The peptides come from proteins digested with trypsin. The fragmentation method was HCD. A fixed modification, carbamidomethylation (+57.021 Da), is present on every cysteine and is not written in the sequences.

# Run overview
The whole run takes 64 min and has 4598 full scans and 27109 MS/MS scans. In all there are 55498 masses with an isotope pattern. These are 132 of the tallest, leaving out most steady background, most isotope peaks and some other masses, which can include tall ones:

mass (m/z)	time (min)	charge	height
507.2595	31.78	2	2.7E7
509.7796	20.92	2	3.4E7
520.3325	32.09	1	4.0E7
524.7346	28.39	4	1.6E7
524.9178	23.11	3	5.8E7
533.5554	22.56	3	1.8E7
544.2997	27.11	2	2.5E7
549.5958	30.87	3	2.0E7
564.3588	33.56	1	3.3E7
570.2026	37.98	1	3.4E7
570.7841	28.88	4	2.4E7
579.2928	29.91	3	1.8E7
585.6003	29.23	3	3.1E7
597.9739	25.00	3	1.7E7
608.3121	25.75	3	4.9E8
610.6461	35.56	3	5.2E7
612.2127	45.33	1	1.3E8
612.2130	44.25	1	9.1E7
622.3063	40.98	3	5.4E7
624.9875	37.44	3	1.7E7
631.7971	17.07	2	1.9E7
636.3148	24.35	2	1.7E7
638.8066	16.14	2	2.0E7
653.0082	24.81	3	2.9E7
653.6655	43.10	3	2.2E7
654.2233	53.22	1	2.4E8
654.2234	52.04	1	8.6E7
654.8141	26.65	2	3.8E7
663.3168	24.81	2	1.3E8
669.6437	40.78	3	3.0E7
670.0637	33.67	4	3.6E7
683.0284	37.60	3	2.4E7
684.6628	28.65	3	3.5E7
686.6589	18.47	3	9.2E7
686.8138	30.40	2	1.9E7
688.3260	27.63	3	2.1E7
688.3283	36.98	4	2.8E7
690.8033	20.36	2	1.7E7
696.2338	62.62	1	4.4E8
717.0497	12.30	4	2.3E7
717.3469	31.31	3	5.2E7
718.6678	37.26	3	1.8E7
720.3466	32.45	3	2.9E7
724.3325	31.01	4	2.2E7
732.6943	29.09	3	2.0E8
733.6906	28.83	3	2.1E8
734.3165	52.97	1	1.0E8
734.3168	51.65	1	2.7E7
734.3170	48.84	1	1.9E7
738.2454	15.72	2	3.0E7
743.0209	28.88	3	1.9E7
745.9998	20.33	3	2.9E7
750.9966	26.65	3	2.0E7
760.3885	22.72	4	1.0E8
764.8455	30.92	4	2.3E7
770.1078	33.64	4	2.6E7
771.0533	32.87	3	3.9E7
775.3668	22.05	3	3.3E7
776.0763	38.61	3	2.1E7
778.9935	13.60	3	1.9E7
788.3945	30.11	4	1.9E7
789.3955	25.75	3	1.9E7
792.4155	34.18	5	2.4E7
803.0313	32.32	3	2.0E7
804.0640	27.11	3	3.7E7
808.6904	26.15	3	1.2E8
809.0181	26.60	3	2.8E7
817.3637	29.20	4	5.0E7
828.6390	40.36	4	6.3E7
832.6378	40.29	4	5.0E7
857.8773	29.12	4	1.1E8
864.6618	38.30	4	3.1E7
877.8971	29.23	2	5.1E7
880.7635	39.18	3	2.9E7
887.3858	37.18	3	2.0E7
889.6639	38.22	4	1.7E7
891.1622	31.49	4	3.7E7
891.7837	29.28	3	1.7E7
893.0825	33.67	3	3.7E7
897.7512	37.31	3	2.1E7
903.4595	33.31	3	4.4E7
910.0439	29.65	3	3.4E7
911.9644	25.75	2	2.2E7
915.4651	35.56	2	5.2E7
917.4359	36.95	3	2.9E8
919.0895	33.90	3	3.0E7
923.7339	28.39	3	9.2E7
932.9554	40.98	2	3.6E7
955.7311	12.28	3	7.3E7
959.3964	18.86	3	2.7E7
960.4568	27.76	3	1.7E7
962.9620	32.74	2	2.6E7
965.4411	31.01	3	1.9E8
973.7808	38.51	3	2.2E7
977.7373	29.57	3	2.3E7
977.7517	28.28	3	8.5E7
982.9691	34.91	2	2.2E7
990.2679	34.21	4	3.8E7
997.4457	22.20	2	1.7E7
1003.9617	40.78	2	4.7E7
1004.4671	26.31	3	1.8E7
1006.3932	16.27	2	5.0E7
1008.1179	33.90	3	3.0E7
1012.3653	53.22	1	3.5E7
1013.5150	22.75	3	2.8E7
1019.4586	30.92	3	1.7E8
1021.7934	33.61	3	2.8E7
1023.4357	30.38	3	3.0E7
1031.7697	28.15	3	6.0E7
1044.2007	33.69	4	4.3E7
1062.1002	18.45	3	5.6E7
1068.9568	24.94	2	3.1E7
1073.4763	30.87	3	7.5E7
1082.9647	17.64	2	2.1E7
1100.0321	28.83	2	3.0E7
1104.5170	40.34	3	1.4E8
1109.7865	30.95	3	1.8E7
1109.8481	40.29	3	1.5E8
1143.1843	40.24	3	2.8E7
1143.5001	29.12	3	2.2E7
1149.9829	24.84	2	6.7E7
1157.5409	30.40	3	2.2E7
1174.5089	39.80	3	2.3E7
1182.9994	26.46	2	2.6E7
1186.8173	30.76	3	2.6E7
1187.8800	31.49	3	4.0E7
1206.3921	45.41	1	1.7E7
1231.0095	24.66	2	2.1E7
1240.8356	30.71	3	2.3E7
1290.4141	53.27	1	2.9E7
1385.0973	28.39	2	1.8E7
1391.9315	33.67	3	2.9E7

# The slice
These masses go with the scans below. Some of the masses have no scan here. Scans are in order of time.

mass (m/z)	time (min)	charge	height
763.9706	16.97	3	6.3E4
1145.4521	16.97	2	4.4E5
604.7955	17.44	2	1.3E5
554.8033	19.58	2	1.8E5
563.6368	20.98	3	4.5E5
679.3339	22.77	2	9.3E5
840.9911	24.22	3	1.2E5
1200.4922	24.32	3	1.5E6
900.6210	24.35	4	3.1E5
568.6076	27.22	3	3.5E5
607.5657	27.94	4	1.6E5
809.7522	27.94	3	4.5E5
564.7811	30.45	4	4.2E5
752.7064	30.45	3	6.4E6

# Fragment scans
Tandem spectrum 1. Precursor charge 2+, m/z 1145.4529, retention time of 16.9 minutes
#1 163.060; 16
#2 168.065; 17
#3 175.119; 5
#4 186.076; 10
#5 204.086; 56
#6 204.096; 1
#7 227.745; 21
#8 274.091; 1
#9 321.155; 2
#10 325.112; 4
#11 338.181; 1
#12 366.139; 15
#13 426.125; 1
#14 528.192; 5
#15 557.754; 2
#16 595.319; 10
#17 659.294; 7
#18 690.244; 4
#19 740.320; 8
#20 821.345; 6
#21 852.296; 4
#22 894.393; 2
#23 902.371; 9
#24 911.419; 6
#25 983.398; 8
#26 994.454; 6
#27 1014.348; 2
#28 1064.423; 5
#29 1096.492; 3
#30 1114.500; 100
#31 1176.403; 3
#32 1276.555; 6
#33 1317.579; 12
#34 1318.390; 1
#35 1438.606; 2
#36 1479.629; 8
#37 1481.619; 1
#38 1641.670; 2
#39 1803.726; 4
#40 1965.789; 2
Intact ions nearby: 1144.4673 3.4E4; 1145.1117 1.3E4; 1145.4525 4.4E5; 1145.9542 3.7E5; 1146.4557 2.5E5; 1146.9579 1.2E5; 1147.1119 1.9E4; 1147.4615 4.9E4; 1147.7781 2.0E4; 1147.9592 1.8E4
Candidates, best first:
  SN(HexNAc2Hex6)DSGIYR [0.90]
Interpreted peaks: Y1 = 1114.500; HexNAc = 204.086; HexNAc-2H2O = 168.065; HexHexNAc = 366.139; Y2 = 1317.579; HexNAc-H2O = 186.076; y(5) = 595.319; Y5++ = 902.371; Y3++ = 740.320; Y3 = 1479.629; Y2++ = 659.294; Y4++ = 821.345; Y0 = 911.419; Hex2HexNAc = 528.192; y(1) = 175.119; Y5 = 1803.726; y(2)-NH3 = 321.155; Y1++ = 557.754; Y4 = 1641.670; y(2) = 338.181

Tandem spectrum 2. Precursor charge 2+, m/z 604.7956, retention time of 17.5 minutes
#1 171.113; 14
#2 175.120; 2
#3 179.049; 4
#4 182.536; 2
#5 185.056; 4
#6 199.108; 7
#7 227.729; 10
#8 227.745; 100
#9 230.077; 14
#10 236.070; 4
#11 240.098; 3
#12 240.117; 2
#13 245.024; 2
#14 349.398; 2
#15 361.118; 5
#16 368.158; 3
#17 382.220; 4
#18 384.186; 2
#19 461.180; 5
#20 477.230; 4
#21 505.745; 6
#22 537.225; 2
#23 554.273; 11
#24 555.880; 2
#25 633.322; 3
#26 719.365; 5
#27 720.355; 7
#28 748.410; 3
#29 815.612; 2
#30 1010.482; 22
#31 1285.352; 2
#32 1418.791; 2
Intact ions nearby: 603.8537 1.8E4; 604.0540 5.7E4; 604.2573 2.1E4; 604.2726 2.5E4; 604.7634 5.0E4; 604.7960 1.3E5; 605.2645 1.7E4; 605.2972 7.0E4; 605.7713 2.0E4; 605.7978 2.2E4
Candidates, best first:
  TPPQRPAPQGC [0.99]
Interpreted peaks: y(9) = 1010.482; a(2) = 171.113; y(10)++ = 554.273; b(2) = 199.108; y(9)++ = 505.745; y(4) = 461.180; y(2) = 236.070; y(1) = 179.049; int. PQR = 382.220; b(7) = 748.410

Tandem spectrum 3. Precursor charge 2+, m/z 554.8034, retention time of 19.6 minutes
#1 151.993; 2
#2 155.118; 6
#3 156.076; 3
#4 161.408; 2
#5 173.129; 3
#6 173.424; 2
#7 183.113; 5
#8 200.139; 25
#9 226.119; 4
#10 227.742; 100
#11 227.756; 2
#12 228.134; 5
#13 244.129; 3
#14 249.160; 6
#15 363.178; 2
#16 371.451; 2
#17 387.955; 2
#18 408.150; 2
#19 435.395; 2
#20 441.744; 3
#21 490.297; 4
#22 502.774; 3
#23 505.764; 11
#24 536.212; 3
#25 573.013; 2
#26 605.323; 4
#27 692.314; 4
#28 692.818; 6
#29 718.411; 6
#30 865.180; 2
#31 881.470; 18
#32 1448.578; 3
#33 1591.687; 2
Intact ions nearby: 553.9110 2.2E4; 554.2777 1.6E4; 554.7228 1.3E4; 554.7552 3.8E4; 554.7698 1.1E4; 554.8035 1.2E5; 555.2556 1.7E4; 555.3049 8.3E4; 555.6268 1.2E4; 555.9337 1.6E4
Candidates, best first:
  NIYIDKNTK [0.99]
Interpreted peaks: a(2) = 200.139; y(7) = 881.470; y(6) = 718.411; b(2) = 228.134; y(4) = 490.297; y(5) = 605.323

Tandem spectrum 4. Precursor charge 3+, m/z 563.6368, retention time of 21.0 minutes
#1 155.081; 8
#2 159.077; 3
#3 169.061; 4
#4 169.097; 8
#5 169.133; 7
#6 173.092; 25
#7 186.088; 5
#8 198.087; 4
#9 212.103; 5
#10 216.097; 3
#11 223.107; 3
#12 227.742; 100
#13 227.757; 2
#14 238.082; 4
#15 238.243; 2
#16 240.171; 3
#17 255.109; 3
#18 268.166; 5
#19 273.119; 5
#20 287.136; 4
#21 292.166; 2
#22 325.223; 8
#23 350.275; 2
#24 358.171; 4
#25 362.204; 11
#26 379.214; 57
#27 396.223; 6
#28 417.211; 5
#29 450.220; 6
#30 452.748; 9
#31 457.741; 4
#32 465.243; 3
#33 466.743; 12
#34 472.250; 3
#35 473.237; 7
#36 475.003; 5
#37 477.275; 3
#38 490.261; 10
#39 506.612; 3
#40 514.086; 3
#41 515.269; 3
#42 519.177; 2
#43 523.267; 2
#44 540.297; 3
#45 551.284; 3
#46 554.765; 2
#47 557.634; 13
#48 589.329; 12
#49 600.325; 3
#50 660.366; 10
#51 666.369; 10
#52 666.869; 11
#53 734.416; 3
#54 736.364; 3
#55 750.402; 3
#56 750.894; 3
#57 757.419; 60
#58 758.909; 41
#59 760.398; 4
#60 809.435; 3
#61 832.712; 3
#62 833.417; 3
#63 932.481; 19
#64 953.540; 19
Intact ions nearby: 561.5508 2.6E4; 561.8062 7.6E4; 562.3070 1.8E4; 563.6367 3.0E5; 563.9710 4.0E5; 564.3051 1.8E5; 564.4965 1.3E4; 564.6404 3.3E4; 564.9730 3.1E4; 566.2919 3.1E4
Candidates, best first:
  ATGQSYKPVPAVQSQK [0.99]
Interpreted peaks: y(7) = 757.419; y(7)++ = 379.214; y(14)++ = 758.909; b(2) = 173.092; y(9) = 953.540; b(9) = 932.481; precursor-H2O+++ = 557.634; y(5) = 589.329; b(9)++ = 466.743; y(12)++ isotope = 666.869; y(3) = 362.204; y(4) = 490.261; y(12)++ = 666.369; y(6) = 660.366; int. PA = 169.097; b(2)-H2O = 155.081; int. KPV = 325.223; y(4)-NH3 = 473.237; int. PAVQ = 396.223; b(8)++ = 417.211; b(3)-H2O = 212.103; int. GQS = 273.119; int. GQ = 186.088; int. VPA = 268.166; b(9)-H2O++ = 457.741; int. TGQ = 287.136; int. QS-H2O = 198.087; b(4) = 358.171; int. GQS-H2O = 255.109; b(7) = 736.364; b(8) = 833.417; y(15)++ = 809.435; y(9)++ = 477.275; int. QS = 216.097; y(14)-NH3++ = 750.402; y(4)-H2O = 472.250; b(10)++ = 515.269; int. TG = 159.077; b(12)++ = 600.325; int. YK = 292.166

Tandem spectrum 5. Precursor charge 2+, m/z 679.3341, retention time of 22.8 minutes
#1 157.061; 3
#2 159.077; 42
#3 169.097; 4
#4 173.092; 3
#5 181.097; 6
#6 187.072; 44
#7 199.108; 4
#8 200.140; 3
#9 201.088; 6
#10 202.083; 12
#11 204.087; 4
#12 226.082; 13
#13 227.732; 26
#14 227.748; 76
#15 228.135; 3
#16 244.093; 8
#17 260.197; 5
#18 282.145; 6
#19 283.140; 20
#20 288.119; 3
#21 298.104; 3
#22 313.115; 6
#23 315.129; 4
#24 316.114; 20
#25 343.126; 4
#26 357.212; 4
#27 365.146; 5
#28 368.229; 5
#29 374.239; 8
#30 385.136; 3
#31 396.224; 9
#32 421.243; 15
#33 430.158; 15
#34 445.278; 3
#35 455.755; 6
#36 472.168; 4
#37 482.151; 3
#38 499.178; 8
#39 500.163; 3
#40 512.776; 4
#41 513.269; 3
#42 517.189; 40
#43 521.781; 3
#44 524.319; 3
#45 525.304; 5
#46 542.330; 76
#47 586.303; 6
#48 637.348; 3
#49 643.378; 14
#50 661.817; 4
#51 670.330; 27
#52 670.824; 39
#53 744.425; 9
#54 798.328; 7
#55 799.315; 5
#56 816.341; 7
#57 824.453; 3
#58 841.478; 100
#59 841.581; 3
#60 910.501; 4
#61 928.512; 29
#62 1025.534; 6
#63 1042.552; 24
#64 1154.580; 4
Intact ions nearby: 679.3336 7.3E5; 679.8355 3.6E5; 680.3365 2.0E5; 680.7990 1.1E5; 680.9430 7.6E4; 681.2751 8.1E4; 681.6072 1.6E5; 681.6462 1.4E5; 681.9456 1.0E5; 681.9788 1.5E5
Candidates, best first:
  DAENSPTTPANLK [0.99]
Interpreted peaks: y(8) = 841.478; y(5) = 542.330; b(2) = 187.072; a(2) = 159.077; b(5) = 517.189; precursor-NH3++ = 670.824; y(9) = 928.512; precursor-H2O++ = 670.330; y(10) = 1042.552; b(3) = 316.114; int. PAN = 283.140; b(4) = 430.158; y(8)++ = 421.243; y(6) = 643.378; int. EN-H2O = 226.082; int. NS = 202.083; int. PANL = 396.224; y(7) = 744.425; b(5)-H2O = 499.178; int. EN = 244.093; y(3) = 374.239; b(8) = 816.341; b(8)-H2O = 798.328; y(11)++ = 586.303; y(9)-H2O++ = 455.755; y(10)-NH3 = 1025.534; int. PT-H2O = 181.097; int. AE = 201.088; y(2) = 260.197; y(5)-NH3 = 525.304; b(8)-NH3 = 799.315; int. PT = 199.108; int. PA = 169.097; y(10)-H2O++ = 512.776; y(9)-H2O = 910.501; y(3)-NH3 = 357.212; y(11)-NH3 = 1154.580; int. AEN = 315.129; b(3)-H2O = 298.104; y(4) = 445.278; y(10)++ = 521.781; b(5)-NH3 = 500.163; int. AE-CO = 173.092; y(10)-NH3++ = 513.269; y(8)-NH3 = 824.453; int. NL-CO = 200.140; a(3) = 288.119; int. NL = 228.135

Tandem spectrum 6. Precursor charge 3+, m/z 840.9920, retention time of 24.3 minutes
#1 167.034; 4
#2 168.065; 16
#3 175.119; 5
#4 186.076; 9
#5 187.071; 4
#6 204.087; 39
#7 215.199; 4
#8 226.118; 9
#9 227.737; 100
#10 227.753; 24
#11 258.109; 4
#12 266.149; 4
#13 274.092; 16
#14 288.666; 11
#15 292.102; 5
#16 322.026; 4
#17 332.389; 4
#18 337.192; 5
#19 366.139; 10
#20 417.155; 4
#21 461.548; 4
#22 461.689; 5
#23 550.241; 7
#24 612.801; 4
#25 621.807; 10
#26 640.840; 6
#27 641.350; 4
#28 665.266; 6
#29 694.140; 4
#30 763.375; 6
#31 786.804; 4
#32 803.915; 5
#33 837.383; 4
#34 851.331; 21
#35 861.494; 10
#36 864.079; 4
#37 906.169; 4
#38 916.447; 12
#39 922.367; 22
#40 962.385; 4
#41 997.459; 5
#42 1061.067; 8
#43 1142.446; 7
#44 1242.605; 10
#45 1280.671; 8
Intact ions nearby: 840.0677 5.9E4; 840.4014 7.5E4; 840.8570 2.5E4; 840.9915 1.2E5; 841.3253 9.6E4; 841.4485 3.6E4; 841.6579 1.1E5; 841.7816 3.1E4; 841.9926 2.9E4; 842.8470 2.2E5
Candidates, best first:
  GQCANGTCLCQEGYAGEDCSQR [0.90]
Interpreted peaks: y(8) = 922.367; y(7) = 851.331; y(10) = 1142.446; y(4) = 550.241; y(5) = 665.266; y(1) = 175.119; y(8)++ = 461.689; b(4) = 417.155; b(9) = 962.385

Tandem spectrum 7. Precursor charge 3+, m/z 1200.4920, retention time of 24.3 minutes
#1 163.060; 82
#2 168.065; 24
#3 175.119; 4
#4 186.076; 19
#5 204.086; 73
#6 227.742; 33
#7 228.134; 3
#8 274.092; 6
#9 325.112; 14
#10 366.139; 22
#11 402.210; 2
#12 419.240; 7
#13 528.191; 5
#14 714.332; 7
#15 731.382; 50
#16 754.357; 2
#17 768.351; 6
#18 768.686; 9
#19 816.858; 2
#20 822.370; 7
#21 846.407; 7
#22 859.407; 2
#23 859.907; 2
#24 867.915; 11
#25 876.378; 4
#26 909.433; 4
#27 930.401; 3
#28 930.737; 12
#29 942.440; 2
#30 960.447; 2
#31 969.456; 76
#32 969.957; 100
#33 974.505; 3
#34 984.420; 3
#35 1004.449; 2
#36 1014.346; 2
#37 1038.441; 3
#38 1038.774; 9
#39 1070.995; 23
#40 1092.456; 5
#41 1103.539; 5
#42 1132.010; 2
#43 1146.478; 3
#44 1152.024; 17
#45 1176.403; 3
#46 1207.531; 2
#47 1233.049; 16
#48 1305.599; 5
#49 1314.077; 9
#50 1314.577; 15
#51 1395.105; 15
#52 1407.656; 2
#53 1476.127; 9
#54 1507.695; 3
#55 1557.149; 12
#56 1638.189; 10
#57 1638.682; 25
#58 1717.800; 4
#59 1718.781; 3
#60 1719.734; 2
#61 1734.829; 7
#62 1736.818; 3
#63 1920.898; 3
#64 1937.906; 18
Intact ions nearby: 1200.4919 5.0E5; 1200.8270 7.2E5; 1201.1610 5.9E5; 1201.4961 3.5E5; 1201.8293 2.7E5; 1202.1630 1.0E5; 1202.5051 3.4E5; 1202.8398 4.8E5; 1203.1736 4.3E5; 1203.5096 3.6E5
Candidates, best first:
  INTTSDEKDPTNPFR with an N-glycan of about 1865 Da, composition not settled [0.90]
Interpreted peaks: Y1++ isotope = 969.957; Y1++ = 969.456; HexNAc = 204.086; y(6) = 731.382; HexNAc-2H2O = 168.065; Y2++ = 1070.995; HexHexNAc = 366.139; HexNAc-H2O = 186.076; Y1 = 1937.906; Y3++ = 1152.024; Y4++ = 1233.049; Y5++ isotope = 1314.577; Y0++ = 867.915; Y3+++ isotope = 768.686; Y5++ = 1314.077; y(7) = 846.407; Y2+++ = 714.332; Y4+++ = 822.370; y(3) = 419.240; Y0 = 1734.829; Y3+++ = 768.351; y(9) = 1103.539; Hex2HexNAc = 528.191; y(11) = 1305.599; y(1) = 175.119; Y5+++ = 876.378; y(8) = 974.505; y(13) = 1507.695; b(2) = 228.134; y(13)++ = 754.357; b(9) = 1004.449; y(3)-NH3 = 402.210

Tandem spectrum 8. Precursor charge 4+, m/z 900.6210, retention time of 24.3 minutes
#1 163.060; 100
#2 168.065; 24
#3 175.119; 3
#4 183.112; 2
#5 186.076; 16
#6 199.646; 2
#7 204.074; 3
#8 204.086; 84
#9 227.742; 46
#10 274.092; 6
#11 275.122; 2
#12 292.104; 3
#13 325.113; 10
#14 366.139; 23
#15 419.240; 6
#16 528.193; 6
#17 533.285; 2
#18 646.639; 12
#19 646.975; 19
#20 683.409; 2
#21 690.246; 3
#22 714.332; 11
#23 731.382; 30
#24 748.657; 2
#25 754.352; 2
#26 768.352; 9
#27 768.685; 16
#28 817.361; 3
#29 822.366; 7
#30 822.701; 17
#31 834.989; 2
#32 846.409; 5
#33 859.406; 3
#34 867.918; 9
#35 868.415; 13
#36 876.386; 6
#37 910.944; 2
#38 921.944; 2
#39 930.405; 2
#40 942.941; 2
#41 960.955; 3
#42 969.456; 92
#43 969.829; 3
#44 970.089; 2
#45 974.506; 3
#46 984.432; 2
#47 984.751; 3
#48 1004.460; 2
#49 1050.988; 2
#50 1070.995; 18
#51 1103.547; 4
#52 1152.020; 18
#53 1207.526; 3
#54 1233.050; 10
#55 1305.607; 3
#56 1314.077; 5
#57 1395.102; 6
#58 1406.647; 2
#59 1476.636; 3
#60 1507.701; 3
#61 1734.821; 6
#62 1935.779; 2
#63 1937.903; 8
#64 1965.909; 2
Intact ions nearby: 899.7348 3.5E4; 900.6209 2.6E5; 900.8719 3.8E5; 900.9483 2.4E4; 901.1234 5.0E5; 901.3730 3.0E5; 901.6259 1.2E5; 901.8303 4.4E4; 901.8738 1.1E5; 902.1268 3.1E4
Candidates, best first:
  INTTSDEKDPTNPFR carrying about 1865 Da of N-glycan of unsettled composition [0.90]
Interpreted peaks: Y1++ = 969.456; HexNAc = 204.086; y(6) = 731.382; HexNAc-2H2O = 168.065; HexHexNAc = 366.139; Y1+++ isotope = 646.975; Y3++ = 1152.020; Y2++ = 1070.995; Y4+++ isotope = 822.701; HexNAc-H2O = 186.076; Y3+++ isotope = 768.685; Y0++ isotope = 868.415; Y1+++ = 646.639; Y2+++ = 714.332; Y4++ = 1233.050; Y0++ = 867.918; Y3+++ = 768.352; Y1 = 1937.903; Y4+++ = 822.366; Y0 = 1734.821; y(3) = 419.240; Hex2HexNAc = 528.193; Y5+++ = 876.386; Y5++ = 1314.077; y(7) = 846.409; y(9) = 1103.547; y(1) = 175.119; y(8) = 974.506; y(11) = 1305.607; y(13) = 1507.701; y(12) = 1406.647; y(13)++ = 754.352; y(4) = 533.285; b(9) = 1004.460

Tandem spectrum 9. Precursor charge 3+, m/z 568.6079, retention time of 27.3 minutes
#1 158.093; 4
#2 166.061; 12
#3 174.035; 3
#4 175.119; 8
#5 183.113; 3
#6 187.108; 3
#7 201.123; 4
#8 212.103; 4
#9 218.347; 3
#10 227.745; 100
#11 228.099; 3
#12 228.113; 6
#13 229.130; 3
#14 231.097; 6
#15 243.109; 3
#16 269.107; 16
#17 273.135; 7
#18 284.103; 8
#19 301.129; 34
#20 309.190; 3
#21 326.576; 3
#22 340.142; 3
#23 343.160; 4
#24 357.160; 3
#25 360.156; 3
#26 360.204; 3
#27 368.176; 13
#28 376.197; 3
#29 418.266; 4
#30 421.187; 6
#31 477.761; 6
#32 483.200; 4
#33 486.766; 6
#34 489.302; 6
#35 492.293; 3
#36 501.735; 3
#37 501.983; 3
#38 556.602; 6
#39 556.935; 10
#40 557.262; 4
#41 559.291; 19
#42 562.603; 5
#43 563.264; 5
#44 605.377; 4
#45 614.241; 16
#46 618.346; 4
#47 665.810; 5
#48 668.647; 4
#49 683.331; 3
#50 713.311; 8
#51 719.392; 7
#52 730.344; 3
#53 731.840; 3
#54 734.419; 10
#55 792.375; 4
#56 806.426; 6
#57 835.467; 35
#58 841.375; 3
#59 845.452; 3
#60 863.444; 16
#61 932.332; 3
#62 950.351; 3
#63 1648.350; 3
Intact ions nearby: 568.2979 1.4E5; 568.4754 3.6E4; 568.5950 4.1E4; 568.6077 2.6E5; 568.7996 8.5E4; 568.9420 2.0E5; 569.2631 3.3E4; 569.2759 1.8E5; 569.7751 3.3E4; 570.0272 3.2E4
Candidates, best first:
  MHVMDVQGSTEASAIK [0.99]
Interpreted peaks: b(2) = 269.107; y(9) = 863.444; b(5) = 614.241; b(3) = 368.176; b(6) = 713.311; y(7) = 719.392; y(5) = 489.302; y(8) = 806.426; b(7)++ = 421.187; precursor-H2O+++ = 562.603; y(4)-NH3++ = 201.123; int. HVMD = 483.200; y(6) = 618.346; y(4) = 418.266; int. DVQ = 343.160; b(7) = 841.375; y(7)++ = 360.204; b(6)++ = 357.160

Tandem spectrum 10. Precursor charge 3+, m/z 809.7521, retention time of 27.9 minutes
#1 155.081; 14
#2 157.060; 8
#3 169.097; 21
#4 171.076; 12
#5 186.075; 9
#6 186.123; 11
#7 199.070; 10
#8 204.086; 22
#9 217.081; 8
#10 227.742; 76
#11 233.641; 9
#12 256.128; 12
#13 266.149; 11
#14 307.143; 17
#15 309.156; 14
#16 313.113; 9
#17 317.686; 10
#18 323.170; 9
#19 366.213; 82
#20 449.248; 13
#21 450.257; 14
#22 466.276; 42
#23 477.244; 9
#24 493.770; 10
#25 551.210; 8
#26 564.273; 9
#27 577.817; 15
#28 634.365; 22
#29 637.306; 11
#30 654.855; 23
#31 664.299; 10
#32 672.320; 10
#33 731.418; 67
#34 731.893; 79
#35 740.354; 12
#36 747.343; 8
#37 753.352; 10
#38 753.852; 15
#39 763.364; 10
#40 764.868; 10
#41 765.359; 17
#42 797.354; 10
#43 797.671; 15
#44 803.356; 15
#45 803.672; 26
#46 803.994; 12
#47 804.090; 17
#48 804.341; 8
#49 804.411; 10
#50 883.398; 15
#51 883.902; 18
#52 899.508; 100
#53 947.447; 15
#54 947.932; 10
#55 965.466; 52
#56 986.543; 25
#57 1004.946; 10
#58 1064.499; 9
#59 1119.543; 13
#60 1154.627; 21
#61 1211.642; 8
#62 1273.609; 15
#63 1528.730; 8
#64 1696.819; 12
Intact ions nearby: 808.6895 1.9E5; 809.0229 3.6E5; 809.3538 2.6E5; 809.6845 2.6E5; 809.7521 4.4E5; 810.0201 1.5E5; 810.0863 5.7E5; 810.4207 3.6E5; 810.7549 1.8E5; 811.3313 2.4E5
Candidates, best first:
  ISPSGPGGSGPAPGPGPASPAPPAPPPR [0.90]
Interpreted peaks: y(9) = 899.508; y(7)++ = 366.213; y(16)++ = 731.893; y(7) = 731.418; b(12) = 965.466; y(4) = 466.276; y(10) = 986.543; y(14)++ = 654.855; y(6) = 634.365; y(12) = 1154.627; int. PA = 169.097; y(12)++ = 577.817; b(12)-H2O = 947.447; b(16) = 1273.609; y(9)++ = 450.257; int. GP = 155.081; int. PGPG = 309.156; b(14) = 1119.543; y(4)-NH3 = 449.248; b(9) = 740.354; b(21) = 1696.819; int. PAS = 256.128; int. PAP = 266.149; y(6)++ = 317.686; y(10)++ = 493.770; y(4)++ = 233.641; int. GPAP = 323.170; int. PAPGPG = 477.244; y(13) = 1211.642; b(19) = 1528.730

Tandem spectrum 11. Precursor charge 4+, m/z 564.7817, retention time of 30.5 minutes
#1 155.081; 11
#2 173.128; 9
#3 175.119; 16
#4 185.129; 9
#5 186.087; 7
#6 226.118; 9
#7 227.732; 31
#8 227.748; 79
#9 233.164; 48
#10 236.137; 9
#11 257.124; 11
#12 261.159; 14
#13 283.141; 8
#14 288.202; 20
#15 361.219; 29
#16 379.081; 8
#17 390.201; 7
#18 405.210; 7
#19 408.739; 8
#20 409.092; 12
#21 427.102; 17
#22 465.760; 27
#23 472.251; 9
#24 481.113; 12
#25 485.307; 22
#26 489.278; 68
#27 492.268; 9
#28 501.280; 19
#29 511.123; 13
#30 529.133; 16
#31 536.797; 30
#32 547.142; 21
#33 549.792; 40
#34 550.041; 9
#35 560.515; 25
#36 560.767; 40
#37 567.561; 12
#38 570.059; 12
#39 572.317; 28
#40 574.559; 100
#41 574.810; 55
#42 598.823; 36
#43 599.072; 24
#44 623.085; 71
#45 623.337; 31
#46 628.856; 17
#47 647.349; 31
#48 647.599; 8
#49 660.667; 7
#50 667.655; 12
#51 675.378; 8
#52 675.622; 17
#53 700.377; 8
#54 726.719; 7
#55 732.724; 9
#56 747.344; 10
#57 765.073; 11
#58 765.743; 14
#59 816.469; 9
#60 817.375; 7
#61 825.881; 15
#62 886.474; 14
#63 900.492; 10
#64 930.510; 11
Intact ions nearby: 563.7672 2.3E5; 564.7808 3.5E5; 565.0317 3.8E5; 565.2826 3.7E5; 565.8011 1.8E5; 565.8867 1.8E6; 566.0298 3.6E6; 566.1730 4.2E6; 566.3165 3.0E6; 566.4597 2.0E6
Candidates, best first:
  FIEAGQYNSHLYGTSVQSVR [0.90]
Interpreted peaks: y(4) = 489.278; a(2) = 233.164; y(3) = 361.219; y(1) = 175.119; b(15)-H2O++ = 825.881; b(2) = 261.159; y(4)-NH3 = 472.251; y(4)-H2O++ = 236.137; y(6) = 675.378; b(3) = 390.201

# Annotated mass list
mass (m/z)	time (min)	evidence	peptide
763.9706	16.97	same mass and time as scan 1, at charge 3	SN(HexNAc2Hex6)DSGIYR
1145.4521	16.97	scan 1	SN(HexNAc2Hex6)DSGIYR
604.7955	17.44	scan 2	TPPQRPAPQGC
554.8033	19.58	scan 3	NIYIDKNTK
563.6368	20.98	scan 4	ATGQSYKPVPAVQSQK
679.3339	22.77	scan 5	DAENSPTTPANLK
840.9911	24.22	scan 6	GQCANGTCLCQEGYAGEDCSQR
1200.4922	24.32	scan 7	INTTSDEKDPTNPFR carrying about 1865 Da of N-glycan of unsettled composition
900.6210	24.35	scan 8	INTTSDEKDPTNPFR with an N-glycan of about 1865 Da, composition not settled
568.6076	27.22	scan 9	MHVMDVQGSTEASAIK
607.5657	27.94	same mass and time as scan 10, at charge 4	ISPSGPGGSGPAPGPGPASPAPPAPPPR
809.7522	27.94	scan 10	ISPSGPGGSGPAPGPGPASPAPPAPPPR
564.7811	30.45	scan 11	FIEAGQYNSHLYGTSVQSVR
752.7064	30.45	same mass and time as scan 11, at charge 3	FIEAGQYNSHLYGTSVQSVR